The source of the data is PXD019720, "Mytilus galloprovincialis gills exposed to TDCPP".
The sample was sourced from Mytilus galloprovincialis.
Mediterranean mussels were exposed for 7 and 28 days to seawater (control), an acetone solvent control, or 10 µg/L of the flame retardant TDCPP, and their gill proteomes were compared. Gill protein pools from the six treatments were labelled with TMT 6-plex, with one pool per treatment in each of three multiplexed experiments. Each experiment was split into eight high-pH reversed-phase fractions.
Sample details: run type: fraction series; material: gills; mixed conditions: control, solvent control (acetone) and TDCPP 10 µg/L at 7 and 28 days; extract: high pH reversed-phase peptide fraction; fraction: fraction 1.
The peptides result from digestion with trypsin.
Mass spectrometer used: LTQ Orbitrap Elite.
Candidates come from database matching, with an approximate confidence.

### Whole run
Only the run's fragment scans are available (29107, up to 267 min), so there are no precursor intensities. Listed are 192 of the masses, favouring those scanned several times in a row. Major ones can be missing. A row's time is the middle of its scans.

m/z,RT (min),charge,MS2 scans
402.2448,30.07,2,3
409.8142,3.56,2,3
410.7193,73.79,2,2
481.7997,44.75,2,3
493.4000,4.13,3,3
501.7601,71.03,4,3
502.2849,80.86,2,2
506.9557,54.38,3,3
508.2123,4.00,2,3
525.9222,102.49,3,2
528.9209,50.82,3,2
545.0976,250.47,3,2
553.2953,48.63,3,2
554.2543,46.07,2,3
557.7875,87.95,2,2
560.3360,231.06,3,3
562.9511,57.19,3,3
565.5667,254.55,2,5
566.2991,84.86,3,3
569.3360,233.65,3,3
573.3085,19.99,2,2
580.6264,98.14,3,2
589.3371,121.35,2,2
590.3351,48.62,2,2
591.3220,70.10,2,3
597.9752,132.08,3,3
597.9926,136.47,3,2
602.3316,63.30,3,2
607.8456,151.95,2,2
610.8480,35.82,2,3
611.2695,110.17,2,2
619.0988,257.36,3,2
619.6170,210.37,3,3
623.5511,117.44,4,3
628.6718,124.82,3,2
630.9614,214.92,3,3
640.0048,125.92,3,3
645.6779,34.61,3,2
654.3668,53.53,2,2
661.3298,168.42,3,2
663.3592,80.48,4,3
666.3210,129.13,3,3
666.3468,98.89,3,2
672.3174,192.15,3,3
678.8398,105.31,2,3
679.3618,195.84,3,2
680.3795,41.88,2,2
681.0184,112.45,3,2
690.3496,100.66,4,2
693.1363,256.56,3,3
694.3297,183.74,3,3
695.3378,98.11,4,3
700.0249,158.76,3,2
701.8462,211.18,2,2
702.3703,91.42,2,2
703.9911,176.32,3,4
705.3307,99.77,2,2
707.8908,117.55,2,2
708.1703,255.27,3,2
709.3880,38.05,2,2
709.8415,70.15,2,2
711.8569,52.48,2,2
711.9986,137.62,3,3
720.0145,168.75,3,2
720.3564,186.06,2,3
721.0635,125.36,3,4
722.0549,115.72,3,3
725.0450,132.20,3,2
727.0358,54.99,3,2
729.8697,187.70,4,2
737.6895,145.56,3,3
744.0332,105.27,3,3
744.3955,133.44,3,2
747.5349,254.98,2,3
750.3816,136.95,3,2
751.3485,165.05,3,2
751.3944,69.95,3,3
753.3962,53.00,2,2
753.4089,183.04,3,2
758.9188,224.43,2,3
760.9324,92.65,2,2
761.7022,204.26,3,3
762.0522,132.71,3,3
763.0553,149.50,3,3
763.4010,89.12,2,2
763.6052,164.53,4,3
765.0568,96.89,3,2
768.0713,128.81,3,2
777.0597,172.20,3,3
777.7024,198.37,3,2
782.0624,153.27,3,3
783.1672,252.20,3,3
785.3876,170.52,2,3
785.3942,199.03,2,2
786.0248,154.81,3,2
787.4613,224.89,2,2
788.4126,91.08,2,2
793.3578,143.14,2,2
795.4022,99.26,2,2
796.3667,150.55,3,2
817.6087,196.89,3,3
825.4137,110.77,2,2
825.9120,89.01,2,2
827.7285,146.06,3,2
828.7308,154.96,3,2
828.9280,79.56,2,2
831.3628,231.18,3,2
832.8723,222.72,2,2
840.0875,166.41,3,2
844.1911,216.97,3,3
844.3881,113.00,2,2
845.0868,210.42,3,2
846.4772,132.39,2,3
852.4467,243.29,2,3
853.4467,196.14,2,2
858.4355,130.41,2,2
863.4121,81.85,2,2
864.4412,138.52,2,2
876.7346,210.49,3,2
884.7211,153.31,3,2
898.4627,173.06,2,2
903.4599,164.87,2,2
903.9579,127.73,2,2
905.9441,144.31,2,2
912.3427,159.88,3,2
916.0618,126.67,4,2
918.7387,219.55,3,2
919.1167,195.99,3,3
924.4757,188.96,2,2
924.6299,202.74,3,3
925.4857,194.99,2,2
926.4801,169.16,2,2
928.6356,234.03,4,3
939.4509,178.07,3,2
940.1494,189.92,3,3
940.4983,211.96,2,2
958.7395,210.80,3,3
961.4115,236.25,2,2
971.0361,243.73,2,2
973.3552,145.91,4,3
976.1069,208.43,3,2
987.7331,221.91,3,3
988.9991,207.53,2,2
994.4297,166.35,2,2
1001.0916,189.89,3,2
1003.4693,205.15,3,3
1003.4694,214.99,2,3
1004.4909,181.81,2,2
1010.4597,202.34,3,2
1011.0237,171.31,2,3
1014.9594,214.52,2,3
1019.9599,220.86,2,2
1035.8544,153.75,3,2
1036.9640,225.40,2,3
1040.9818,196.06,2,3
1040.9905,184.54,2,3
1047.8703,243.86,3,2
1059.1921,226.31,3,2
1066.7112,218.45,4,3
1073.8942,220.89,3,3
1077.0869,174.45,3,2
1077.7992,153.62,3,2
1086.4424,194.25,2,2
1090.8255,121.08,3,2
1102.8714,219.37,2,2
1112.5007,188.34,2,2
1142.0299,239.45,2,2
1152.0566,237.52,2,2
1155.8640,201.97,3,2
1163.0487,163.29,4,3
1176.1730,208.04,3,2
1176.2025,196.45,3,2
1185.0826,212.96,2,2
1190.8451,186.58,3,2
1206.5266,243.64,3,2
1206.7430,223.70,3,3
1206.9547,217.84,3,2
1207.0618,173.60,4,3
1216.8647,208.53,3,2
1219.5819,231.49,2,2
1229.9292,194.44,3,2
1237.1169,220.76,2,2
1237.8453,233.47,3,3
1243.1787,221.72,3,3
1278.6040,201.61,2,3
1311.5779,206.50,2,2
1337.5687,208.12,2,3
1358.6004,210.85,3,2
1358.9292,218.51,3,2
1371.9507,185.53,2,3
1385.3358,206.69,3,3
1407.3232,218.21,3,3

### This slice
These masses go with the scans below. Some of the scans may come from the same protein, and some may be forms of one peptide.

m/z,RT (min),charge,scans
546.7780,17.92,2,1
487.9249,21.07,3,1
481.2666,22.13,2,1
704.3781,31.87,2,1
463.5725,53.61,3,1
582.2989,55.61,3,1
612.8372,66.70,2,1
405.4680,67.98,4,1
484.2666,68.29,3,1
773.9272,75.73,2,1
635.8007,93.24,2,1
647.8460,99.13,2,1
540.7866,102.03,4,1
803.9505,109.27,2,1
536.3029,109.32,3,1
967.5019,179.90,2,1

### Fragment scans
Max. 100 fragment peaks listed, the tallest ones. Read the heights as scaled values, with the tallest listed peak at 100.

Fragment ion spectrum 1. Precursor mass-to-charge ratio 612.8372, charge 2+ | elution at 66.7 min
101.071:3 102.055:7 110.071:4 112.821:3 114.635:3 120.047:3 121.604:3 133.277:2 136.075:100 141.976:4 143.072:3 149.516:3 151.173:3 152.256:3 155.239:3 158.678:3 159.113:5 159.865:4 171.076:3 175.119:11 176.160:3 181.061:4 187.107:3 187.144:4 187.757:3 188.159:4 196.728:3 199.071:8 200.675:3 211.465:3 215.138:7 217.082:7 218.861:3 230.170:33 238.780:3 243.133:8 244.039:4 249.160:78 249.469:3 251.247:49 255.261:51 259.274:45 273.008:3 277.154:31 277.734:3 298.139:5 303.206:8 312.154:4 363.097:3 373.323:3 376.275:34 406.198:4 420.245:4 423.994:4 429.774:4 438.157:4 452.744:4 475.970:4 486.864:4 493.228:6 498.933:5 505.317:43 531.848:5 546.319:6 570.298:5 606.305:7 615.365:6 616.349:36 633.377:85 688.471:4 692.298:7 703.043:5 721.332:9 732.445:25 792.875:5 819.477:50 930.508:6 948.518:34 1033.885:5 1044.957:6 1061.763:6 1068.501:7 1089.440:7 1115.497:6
Best match: YLESVQEK(+229.16) 99%
From: Cytochrome c oxidase subunit 5A, mitochondrial (MGAL_10B070597, A0A8B6C1B9)
Peak labels: 101.071: immonium Q | 102.055: immonium E | 136.075: immonium Y | 159.113: SV-CO internal | 187.107: SV internal | 199.071: ES-H2O internal | 215.138: LE-CO internal | 217.082: ES internal | 230.170: cleaved tag | 243.133: LE internal | 249.160: a2 | 277.154: b2 | 376.275: y1 | 406.198: b3 | 493.228: b4 | 505.317: y2 | 615.365: y3-H2O | 616.349: y3-NH3 | 633.377: y3 | 732.445: y4 | 819.477: y5 | 930.508: y6-H2O | 948.518: y6

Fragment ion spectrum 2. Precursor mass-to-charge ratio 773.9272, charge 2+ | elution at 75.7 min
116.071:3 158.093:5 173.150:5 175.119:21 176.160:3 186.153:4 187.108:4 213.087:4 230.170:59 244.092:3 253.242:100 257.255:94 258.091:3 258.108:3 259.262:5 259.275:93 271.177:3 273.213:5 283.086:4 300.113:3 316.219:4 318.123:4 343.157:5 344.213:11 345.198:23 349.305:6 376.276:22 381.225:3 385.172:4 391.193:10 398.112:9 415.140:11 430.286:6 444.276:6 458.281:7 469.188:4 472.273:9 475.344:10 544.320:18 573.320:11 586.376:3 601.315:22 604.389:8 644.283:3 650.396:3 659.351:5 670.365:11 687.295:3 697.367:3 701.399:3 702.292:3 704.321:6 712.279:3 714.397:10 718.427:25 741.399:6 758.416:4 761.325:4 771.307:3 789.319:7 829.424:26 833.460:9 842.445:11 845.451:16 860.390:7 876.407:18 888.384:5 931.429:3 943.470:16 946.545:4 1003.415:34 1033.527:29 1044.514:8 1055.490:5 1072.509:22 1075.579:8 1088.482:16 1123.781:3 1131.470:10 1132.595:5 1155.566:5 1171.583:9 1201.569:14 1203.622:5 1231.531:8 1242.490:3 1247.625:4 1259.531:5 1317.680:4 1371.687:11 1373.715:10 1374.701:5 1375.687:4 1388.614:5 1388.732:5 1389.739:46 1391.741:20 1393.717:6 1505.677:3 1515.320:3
Best match: (+229.16)-NQELDNEVK(+229.16) 99%
From: Sperm-associated antigen 16 protein (MGAL_10B035257, A0A8B6CBF6)
Peak labels: 230.170: cleaved tag | 316.219: a1 | 344.213: b1 | 376.276: y1 | 444.276: a2 | 472.273: b2 | 475.344: y2 | 573.320: a3 | 586.376: y3-H2O | 601.315: b3 | 604.389: y3 | 697.367: b4-NH3 | 701.399: y4-NH3 | 714.397: b4 | 718.427: y4 | 829.424: b5 | 833.460: y5 | 943.470: b6 | 946.545: y6 | 1044.514: a7 | 1055.490: b7-NH3 | 1072.509: b7 | 1075.579: y7 | 1171.583: b8

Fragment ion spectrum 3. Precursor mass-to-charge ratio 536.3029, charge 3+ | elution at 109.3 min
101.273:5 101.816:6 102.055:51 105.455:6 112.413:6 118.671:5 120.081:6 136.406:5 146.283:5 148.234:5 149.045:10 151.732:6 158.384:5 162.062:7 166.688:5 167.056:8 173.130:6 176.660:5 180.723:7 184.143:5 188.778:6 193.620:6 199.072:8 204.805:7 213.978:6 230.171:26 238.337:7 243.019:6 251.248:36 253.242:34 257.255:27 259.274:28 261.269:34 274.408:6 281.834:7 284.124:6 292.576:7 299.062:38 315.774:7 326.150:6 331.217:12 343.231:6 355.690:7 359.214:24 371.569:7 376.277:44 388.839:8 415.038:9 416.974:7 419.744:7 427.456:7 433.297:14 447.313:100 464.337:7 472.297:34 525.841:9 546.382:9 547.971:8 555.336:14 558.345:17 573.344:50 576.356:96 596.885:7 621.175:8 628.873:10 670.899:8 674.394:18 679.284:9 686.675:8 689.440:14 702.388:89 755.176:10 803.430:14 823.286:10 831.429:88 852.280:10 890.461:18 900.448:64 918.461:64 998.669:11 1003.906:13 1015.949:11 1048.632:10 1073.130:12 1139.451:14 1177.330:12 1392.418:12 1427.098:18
Best match: (+229.16)-ELTEESLEAK(+229.16) 99%
From: Tektin (MGAL_10B039022, A0A8B6CY60)
Peak labels: 102.055: immonium E | 230.171: cleaved tag | 331.217: a1 | 359.214: b1 | 376.277: y1 | 447.313: y2 | 472.297: b2 | 555.336: b3-H2O | 558.345: y3-H2O | 573.344: b3 | 576.356: y3 | 674.394: a4 | 689.440: y4 | 702.388: b4 | 803.430: a5 | 831.429: b5 | 890.461: a6 | 900.448: b6-H2O | 918.461: b6

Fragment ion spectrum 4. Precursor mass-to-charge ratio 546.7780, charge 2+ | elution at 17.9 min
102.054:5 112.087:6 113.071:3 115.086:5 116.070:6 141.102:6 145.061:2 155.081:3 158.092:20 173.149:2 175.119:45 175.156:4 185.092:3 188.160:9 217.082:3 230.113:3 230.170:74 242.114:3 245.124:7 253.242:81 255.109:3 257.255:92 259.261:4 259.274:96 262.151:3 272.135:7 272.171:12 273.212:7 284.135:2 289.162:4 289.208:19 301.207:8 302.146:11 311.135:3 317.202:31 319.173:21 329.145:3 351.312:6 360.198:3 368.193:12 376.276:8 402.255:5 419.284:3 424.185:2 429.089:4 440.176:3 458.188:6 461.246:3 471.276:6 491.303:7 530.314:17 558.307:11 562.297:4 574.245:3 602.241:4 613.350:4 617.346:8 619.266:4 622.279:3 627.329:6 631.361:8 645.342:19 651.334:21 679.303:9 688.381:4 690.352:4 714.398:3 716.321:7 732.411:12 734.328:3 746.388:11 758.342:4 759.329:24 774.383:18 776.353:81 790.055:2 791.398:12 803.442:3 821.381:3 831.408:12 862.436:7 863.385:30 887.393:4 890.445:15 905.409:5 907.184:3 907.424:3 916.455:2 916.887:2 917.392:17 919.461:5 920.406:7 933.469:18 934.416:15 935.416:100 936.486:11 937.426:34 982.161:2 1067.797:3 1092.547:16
Best match: (+229.16)-SPGSSEGSR 99%
From: Rho GTPase-activating protein 5 (MGAL_10B048905, A0A8B6EHE7)
Peak labels: 102.054: immonium E | 112.087: immonium R-NH3 | 158.092: y1-NH3 | 175.119: y1 | 230.170: cleaved tag | 242.114: PGS internal | 245.124: y2-NH3 | 262.151: y2 | 289.208: a1 | 302.146: y3-NH3 | 317.202: b1 | 319.173: y3 | 329.145: PGSS internal | 458.188: PGSSE internal | 471.276: b3 | 530.314: a4 | 558.307: b4 | 617.346: a5 | 622.279: y6 | 627.329: b5-H2O | 645.342: b5 | 679.303: y7 | 746.388: a6 | 758.342: y8-H2O | 759.329: y8-NH3 | 774.383: b6 | 776.353: y8 | 831.408: b7 | 1092.547: parent

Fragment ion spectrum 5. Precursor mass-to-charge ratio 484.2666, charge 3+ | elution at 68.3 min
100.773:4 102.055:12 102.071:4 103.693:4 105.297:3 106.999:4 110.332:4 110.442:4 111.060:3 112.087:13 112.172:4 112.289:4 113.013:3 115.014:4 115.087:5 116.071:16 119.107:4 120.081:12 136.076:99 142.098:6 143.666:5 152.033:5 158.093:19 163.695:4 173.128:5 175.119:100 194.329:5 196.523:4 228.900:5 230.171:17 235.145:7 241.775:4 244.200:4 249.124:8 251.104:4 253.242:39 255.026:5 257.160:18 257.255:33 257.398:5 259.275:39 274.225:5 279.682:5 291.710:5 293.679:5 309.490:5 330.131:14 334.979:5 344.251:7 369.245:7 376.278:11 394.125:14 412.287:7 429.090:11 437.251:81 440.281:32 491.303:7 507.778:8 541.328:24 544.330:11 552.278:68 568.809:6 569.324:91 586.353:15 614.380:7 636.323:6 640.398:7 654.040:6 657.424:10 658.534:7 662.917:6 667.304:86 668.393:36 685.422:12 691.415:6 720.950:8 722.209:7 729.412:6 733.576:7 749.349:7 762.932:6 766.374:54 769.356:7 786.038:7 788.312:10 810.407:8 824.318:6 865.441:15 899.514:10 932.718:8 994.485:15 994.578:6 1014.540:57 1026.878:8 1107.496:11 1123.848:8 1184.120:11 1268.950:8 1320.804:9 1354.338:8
Best match: (+229.16)-RAEVVDDYVR 99%
From: Sperm-associated antigen 16 protein (MGAL_10B035257, A0A8B6CBF6)
Peak labels: 102.055: immonium E | 112.087: immonium R-NH3 | 136.076: immonium Y | 158.093: y1-NH3 | 175.119: y1 | 230.171: cleaved tag | 257.160: y2-NH3 | 293.679: b3(2+) | 330.131: VDD internal | 394.125: DDY internal | 437.251: y3 | 440.281: b2-NH3 | 507.778: b7(2+) | 552.278: y4 | 569.324: b3-NH3 | 586.353: b3 | 657.424: a4 | 667.304: y5 | 668.393: b4-NH3 | 685.422: b4 | 749.349: y6-NH3 | 766.374: y6 | 865.441: y7 | 899.514: b6 | 994.485: y8 | 1014.540: b7

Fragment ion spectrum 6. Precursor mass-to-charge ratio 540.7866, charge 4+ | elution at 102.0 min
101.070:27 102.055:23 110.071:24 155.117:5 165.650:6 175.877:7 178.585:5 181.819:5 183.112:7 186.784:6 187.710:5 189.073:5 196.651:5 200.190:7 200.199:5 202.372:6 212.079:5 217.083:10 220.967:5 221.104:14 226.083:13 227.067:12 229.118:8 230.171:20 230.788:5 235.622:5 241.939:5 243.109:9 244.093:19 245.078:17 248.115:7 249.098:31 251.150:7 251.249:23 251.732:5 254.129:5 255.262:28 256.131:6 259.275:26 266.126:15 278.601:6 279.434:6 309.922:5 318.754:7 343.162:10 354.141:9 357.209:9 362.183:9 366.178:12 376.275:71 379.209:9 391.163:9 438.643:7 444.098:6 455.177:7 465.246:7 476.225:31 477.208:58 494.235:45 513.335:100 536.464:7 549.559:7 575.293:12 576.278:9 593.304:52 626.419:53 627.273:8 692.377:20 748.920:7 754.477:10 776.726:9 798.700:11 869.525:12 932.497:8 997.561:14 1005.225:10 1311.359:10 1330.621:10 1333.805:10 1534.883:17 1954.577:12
Best match: QHIDVVQDEVENQLHK(+229.16) 99%
From: Tektin (MGAL_10B039022, A0A8B6CY60)
Peak labels: 101.070: a1 | 102.055: immonium E | 110.071: immonium H | 217.083: DE-CO internal | 227.067: DE-H2O internal | 229.118: ID internal | 230.171: cleaved tag | 243.109: NQ internal | 244.093: QD internal | 245.078: DE internal | 248.115: b2-H2O | 249.098: b2-NH3 | 251.150: HI internal | 266.126: b2 | 343.162: VQD internal | 362.183: b3-NH3 | 366.178: HID internal | 376.275: y1 | 379.209: b3 | 465.246: HIDV internal | 476.225: b4-H2O | 477.208: b4-NH3 | 494.235: b4 | 513.335: y2 | 575.293: b5-H2O | 576.278: b5-NH3 | 593.304: b5 | 626.419: y3 | 692.377: b6 | 754.477: y4 | 997.561: y6

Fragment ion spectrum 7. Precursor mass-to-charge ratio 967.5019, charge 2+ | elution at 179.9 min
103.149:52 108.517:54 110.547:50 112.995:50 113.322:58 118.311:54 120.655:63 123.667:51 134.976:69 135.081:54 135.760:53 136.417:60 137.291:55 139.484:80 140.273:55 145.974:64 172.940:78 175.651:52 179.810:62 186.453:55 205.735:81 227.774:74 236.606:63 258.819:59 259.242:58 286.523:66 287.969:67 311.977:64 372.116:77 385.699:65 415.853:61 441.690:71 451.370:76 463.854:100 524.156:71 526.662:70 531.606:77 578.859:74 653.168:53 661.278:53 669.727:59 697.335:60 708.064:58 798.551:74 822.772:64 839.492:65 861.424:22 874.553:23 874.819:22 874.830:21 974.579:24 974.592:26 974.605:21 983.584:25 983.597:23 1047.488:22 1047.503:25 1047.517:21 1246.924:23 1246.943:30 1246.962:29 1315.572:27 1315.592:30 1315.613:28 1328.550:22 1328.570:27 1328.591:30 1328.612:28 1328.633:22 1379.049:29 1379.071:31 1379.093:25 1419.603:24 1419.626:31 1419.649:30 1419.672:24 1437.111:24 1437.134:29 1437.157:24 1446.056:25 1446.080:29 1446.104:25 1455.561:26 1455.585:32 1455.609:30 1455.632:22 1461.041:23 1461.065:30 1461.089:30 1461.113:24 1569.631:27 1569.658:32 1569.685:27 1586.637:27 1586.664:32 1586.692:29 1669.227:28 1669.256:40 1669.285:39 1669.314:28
Best match: unidentified

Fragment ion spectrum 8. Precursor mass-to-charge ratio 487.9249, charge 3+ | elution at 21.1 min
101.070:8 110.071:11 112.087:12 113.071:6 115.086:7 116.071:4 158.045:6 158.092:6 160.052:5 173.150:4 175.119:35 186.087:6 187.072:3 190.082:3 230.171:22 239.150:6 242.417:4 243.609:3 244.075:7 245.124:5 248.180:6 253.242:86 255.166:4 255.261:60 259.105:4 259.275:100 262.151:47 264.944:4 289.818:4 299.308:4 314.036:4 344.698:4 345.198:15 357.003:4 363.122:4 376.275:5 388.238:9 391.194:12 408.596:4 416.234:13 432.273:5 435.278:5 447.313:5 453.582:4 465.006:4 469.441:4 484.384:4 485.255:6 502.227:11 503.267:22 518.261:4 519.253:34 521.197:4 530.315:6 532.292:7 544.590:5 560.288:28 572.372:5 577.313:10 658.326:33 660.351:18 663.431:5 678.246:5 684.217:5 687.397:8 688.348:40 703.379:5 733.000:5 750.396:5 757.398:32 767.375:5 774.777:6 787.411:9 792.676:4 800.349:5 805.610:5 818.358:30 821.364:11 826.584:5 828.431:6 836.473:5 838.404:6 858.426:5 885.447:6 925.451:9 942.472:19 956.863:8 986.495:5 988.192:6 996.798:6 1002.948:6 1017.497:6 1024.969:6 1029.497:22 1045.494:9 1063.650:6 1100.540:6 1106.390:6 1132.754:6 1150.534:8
Best match: (+229.16)-DASGQVRQESR 99%
From: Tektin (MGAL_10B039022, A0A8B6CY60)
Peak labels: 101.070: immonium Q | 112.087: immonium R-NH3 | 158.092: y1-NH3 | 175.119: y1 | 230.171: cleaved tag | 245.124: y2-NH3 | 262.151: y2 | 345.198: b1 | 388.238: a2 | 391.194: y3 | 416.234: b2 | 485.255: b3-H2O | 502.227: y4-NH3 | 503.267: b3 | 519.253: y4 | 532.292: a4 | 560.288: b4 | 658.326: y5-NH3 | 660.351: a5 | 688.348: b5 | 757.398: y6-NH3 | 787.411: b6 | 885.447: y7-NH3 | 942.472: y8-NH3 | 1100.540: y10-NH3

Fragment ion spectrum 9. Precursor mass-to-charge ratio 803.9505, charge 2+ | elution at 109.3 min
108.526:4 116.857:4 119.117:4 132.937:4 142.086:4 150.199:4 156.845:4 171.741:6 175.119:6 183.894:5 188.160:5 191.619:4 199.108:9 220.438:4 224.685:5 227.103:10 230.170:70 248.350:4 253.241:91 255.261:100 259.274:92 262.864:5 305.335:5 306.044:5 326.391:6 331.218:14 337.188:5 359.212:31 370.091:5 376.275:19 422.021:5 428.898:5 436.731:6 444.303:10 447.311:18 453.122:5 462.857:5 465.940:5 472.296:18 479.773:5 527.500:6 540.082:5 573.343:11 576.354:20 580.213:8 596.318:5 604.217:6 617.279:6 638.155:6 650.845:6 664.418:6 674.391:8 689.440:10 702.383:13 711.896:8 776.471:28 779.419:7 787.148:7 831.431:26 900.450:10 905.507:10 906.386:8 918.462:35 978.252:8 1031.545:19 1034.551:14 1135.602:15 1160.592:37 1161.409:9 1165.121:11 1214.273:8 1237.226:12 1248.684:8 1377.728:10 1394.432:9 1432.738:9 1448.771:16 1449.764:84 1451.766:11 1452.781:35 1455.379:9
The same neutral mass as scan 3, at another charge and at about the same time. Recurring here: that scan's b3, b4, b5, b6, y1, y2, y3 and y4.
Best match: (+229.16)-ELTEESLEAK(+229.16) 99%
From: Tektin (MGAL_10B039022, A0A8B6CY60)
Peak labels: 230.170: cleaved tag | 331.218: a1 | 359.212: b1 | 376.275: y1 | 444.303: a2 | 447.311: y2 | 472.296: b2 | 573.343: b3 | 576.354: y3 | 674.391: a4 | 689.440: y4 | 702.383: b4 | 776.471: y5 | 831.431: b5 | 900.450: b6-H2O | 905.507: y6 | 918.462: b6 | 1031.545: b7 | 1034.551: y7 | 1135.602: y8 | 1160.592: b8 | 1248.684: y9

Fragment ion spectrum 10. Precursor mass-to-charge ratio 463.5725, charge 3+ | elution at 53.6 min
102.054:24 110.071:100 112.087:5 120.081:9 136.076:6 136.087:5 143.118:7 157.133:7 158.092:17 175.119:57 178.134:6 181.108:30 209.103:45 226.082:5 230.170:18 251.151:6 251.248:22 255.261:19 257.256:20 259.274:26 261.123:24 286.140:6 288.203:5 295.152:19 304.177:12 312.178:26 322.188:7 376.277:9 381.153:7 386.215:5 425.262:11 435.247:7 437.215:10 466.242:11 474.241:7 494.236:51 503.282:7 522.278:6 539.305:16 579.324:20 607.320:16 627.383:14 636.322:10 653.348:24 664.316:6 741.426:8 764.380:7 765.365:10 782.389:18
Best match: HALDGLENNLHR 99%
From: Tektin (MGAL_10B039022, A0A8B6CY60)
Peak labels: 102.054: immonium E | 110.071: immonium H | 112.087: immonium R-NH3 | 158.092: y1-NH3 | 175.119: y1 | 181.108: a2 | 209.103: b2 | 251.151: LH internal | 286.140: LDG internal | 295.152: y2-NH3 | 304.177: b3-H2O | 312.178: y2 | 322.188: b3 | 425.262: y3 | 437.215: b4 | 466.242: a5 | 494.236: b5 | 522.278: y4-NH3 | 539.305: y4 | 579.324: a6 | 607.320: b6 | 636.322: y5-NH3 | 653.348: y5 | 764.380: y6-H2O | 765.365: y6-NH3 | 782.389: y6

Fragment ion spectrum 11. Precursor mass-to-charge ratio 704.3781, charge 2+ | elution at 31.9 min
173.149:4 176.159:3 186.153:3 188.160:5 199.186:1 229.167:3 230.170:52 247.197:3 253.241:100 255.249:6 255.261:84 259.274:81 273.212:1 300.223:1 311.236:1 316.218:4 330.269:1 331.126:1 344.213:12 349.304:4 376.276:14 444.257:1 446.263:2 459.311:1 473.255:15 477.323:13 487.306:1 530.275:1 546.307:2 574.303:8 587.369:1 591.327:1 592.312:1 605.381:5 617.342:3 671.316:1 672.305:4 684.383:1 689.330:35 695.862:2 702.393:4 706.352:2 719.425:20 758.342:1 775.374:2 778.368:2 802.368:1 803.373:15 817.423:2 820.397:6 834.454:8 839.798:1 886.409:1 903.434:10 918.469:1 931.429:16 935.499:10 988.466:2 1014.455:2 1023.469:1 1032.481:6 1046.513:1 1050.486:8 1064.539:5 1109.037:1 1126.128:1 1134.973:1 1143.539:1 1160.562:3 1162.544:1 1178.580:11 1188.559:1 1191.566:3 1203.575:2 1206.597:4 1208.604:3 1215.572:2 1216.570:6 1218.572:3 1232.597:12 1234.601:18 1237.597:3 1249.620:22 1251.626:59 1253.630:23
Best match: (+229.16)-NETDNQTK(+229.16) 99%
From: Tektin (MGAL_10B039022, A0A8B6CY60)
Peak labels: 230.170: cleaved tag | 316.218: a1 | 331.126: TDN internal | 344.213: b1 | 376.276: y1 | 459.311: y2-H2O | 473.255: b2 | 477.323: y2 | 546.307: a3 | 574.303: b3 | 587.369: y3-H2O | 605.381: y3 | 671.316: b4-H2O | 672.305: b4-NH3 | 689.330: b4 | 695.862: parent-NH3(2+) | 702.393: y4-NH3 | 719.425: y4 | 775.374: a5 | 803.373: b5 | 817.423: y5-NH3 | 834.454: y5 | 903.434: a6 | 918.469: y6-NH3 | 931.429: b6 | 935.499: y6 | 1032.481: b7 | 1064.539: y7

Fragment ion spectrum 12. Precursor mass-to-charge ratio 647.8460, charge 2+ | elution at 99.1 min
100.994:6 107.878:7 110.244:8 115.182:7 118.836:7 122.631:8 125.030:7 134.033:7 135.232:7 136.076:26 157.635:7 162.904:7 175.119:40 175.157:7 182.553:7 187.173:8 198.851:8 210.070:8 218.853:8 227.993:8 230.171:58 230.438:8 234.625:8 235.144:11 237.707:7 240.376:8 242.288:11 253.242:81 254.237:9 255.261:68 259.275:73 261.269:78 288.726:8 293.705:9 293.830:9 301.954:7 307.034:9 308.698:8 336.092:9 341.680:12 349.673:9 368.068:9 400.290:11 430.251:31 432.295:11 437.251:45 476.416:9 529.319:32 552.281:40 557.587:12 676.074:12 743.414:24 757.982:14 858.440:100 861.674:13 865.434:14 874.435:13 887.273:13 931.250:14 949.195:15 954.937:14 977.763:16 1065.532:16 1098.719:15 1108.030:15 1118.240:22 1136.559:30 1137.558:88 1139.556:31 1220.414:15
Relative to scan 5, the neutral mass is about 156.10 Da lighter. The peaks in common include that scan's y1, y3, y4 and y7. Shifted by that mass: scan 5's b3 to 430.251 (b2 here), b4 to 529.319 (b3 here), b6 to 743.414 (b5 here), b7 to 858.440 (b6 here).
Best match: (+229.16)-AEVVDDYVR 95%
From: Sperm-associated antigen 16 protein (MGAL_10B035257, A0A8B6CBF6)
Peak labels: 136.076: immonium Y | 175.119: y1 | 230.171: cleaved tag | 430.251: b2 | 437.251: y3 | 529.319: b3 | 552.281: y4 | 743.414: b5 | 858.440: b6 | 865.434: y7

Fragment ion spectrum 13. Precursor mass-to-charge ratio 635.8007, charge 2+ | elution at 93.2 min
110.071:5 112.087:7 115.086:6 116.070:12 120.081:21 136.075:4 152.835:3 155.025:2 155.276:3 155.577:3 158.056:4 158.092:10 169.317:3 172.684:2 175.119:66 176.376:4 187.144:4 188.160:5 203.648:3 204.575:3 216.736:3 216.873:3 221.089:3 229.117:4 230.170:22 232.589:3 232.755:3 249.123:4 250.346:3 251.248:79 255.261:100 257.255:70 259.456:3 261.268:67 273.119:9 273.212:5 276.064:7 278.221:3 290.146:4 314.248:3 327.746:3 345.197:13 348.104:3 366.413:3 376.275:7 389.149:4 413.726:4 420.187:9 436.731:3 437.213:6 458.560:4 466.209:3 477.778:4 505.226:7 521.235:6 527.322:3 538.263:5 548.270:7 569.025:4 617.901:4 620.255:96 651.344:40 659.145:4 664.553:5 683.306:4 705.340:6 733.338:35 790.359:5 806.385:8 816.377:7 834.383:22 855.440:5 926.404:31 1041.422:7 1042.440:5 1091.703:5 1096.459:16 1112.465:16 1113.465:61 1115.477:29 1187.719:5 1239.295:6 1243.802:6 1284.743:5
Best match: (+229.16)-DC(+57.02)DLTFDR 99%
From: Uncharacterized protein (MGAL_10B021685, A0A8B6E213)
Peak labels: 112.087: immonium R-NH3 | 120.081: immonium F | 158.092: y1-NH3 | 175.119: y1 | 230.170: cleaved tag | 273.119: y2-NH3 | 290.146: y2 | 345.197: b1 | 389.149: C(+57.02)DL internal | 420.187: y3-NH3 | 437.213: y3 | 505.226: b2 | 521.235: y4-NH3 | 538.263: y4 | 620.255: b3 | 651.344: y5 | 705.340: a4 | 733.338: b4 | 806.385: a5 | 816.377: b5-H2O | 834.383: b5 | 926.404: y7

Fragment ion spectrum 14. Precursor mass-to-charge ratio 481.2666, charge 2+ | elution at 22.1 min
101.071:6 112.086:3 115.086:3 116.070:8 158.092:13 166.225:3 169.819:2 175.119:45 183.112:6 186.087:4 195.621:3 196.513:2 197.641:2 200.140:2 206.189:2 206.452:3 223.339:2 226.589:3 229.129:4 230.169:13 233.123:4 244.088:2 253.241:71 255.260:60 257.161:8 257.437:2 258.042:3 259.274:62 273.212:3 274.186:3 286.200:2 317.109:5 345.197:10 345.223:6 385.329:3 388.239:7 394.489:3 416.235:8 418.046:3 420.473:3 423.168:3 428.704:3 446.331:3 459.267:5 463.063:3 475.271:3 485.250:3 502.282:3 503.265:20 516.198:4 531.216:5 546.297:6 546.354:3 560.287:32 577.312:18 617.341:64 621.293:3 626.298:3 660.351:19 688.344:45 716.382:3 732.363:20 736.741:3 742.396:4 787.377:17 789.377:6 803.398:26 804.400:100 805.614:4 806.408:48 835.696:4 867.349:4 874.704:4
Against scan 8, this peptide measures about 500.23 Da lighter. The peaks in common include scan 8's b1, b2, b3, b4, b5 and y1.
Best match: (+229.16)-DASGQVR 95%
From: Tektin (MGAL_10B039022, A0A8B6CY60)
Peak labels: 101.071: immonium Q | 112.086: immonium R-NH3 | 158.092: y1-NH3 | 175.119: y1 | 230.169: cleaved tag | 257.161: y2-NH3 | 274.186: y2 | 345.197: b1 | 388.239: a2 | 416.235: b2 | 459.267: y4 | 475.271: a3 | 485.250: b3-H2O | 503.265: b3 | 546.297: y5 | 560.287: b4 | 617.341: y6 | 660.351: a5 | 688.344: b5

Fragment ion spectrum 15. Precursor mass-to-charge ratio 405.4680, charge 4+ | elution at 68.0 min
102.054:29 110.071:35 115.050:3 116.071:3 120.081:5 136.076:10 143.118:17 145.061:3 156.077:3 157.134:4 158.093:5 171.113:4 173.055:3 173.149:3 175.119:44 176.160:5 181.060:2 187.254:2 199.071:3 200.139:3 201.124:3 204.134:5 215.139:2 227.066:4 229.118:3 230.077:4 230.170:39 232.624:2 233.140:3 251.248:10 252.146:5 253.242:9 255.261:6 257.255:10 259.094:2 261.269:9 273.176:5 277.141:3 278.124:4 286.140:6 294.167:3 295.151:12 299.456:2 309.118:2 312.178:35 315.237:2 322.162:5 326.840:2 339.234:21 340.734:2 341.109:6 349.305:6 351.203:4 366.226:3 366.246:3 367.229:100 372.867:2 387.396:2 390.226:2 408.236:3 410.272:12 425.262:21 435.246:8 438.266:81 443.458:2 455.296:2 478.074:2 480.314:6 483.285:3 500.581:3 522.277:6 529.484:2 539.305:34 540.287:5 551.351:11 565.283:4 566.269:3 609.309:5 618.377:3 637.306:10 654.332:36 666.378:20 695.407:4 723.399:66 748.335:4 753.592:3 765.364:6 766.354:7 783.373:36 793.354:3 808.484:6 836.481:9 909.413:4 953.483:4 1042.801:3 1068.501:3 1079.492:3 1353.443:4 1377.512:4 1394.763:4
Relative to scan 10, this peptide measures about 230.15 Da heavier. The peaks in common include that scan's y1, y2, y3 and y4.
Best match: (+229.16)-HALDGLEN(+0.98)NLHR 80%; else (+229.16)-HALDGLENN(+0.98)LHR 20%
From: Tektin (MGAL_10B039022, A0A8B6CY60)
Peak labels for the leading candidate: 102.054: immonium E | 110.071: immonium H | 143.118: GL-CO internal | 145.061: DG-CO internal | 158.093: y1-NH3 | 171.113: GL internal | 173.055: DG internal | 175.119: y1 | 201.124: LD-CO internal | 229.118: LD internal | 230.077: N(+0.98)N internal | 230.170: cleaved tag | 286.140: LDG internal | 294.167: y2-H2O | 295.151: y2-NH3 | 312.178: y2 | 339.234: a1 | 367.229: b1 | 408.236: y3-NH3 | 410.272: a2 | 425.262: y3 | 438.266: b2 | 522.277: y4-NH3 | 539.305: y4 | 540.287: parent(3+) | 551.351: b3 | 637.306: y5-NH3 | 654.332: y5 | 666.378: b4 | 695.407: a5 | 723.399: b5 | 765.364: y6-H2O | 766.354: y6-NH3 | 783.373: y6 | 808.484: a6 | 836.481: b6 | 953.483: y8 | 1068.501: y9

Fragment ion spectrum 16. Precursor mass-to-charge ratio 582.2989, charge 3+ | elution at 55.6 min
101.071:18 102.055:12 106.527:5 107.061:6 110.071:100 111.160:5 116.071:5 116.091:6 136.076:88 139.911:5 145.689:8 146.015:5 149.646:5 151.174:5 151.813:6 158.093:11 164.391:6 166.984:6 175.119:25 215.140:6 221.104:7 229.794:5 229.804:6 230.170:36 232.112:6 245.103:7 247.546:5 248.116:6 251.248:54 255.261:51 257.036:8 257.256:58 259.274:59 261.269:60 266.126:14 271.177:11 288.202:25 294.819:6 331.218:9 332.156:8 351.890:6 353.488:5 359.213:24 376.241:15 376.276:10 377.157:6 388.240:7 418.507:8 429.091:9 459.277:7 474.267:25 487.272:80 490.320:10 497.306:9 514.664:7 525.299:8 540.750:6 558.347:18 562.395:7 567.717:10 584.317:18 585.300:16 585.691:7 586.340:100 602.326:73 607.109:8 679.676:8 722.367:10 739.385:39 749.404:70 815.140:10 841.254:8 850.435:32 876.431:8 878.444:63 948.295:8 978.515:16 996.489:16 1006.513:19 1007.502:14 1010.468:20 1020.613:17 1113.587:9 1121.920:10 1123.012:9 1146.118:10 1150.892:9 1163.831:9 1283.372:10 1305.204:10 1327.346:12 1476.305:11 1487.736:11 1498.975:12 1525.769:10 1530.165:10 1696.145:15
Best match: (+229.16)-EQVYEQHQGELR 99%
From: Rho GTPase-activating protein 5 (MGAL_10B048905, A0A8B6EHE7)
Peak labels: 101.071: immonium Q | 102.055: immonium E | 110.071: immonium H | 136.076: immonium Y | 158.093: y1-NH3 | 175.119: y1 | 230.170: cleaved tag | 266.126: QH internal | 271.177: y2-NH3 | 288.202: y2 | 331.218: a1 | 359.213: b1 | 459.277: a2 | 474.267: y4 | 487.272: b2 | 558.347: a3 | 584.317: y5-H2O | 585.300: y5-NH3 | 586.340: b3 | 602.326: y5 | 739.385: y6 | 749.404: b4 | 878.444: b5 | 978.515: a6 | 996.489: y8 | 1006.513: b6

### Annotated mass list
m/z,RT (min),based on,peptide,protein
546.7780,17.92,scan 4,(+229.16)-SPGSSEGSR,Rho GTPase-activating protein 5 (A0A8B6EHE7)
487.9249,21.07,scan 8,(+229.16)-DASGQVRQESR,Tektin (A0A8B6CY60)
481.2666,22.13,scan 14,(+229.16)-DASGQVR,Tektin (A0A8B6CY60)
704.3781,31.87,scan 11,(+229.16)-NETDNQTK(+229.16),Tektin (A0A8B6CY60)
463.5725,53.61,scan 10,HALDGLENNLHR,Tektin (A0A8B6CY60)
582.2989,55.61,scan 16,(+229.16)-EQVYEQHQGELR,Rho GTPase-activating protein 5 (A0A8B6EHE7)
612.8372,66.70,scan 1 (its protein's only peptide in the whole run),YLESVQEK(+229.16),"Cytochrome c oxidase subunit 5A, mitochondrial (A0A8B6C1B9) (rests on one peptide)"
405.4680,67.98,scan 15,(+229.16)-HALDGLEN(+0.98)NLHR (site uncertain),Tektin (A0A8B6CY60)
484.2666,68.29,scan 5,(+229.16)-RAEVVDDYVR,Sperm-associated antigen 16 protein (A0A8B6CBF6)
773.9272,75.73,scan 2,(+229.16)-NQELDNEVK(+229.16),Sperm-associated antigen 16 protein (A0A8B6CBF6)
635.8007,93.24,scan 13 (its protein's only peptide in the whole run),(+229.16)-DC(+57.02)DLTFDR,Uncharacterized protein (A0A8B6E213) (rests on one peptide)
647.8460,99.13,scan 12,(+229.16)-AEVVDDYVR,Sperm-associated antigen 16 protein (A0A8B6CBF6)
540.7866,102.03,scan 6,QHIDVVQDEVENQLHK(+229.16),Tektin (A0A8B6CY60)
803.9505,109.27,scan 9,(+229.16)-ELTEESLEAK(+229.16),Tektin (A0A8B6CY60)
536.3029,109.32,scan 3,(+229.16)-ELTEESLEAK(+229.16),Tektin (A0A8B6CY60)
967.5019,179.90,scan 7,unknown,-

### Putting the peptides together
- Scans 2, 5 and 12: 3 peptides of Sperm-associated antigen 16 protein (MGAL_10B035257, A0A8B6CBF6). These scans cover residues 79-88 and 131-139 of its 616 residues.
- Scans 3, 6, 8, 9, 10, 11, 14 and 15: 6 peptides of Tektin (MGAL_10B039022, A0A8B6CY60). These scans cover residues 32-42, 46-53, 96-105, 123-138 and 360-371 of its 422 residues.
- Scans 4 and 16: 2 peptides of Rho GTPase-activating protein 5 (MGAL_10B048905, A0A8B6EHE7). These scans cover residues 477-488 and 1304-1312 of its 1518 residues.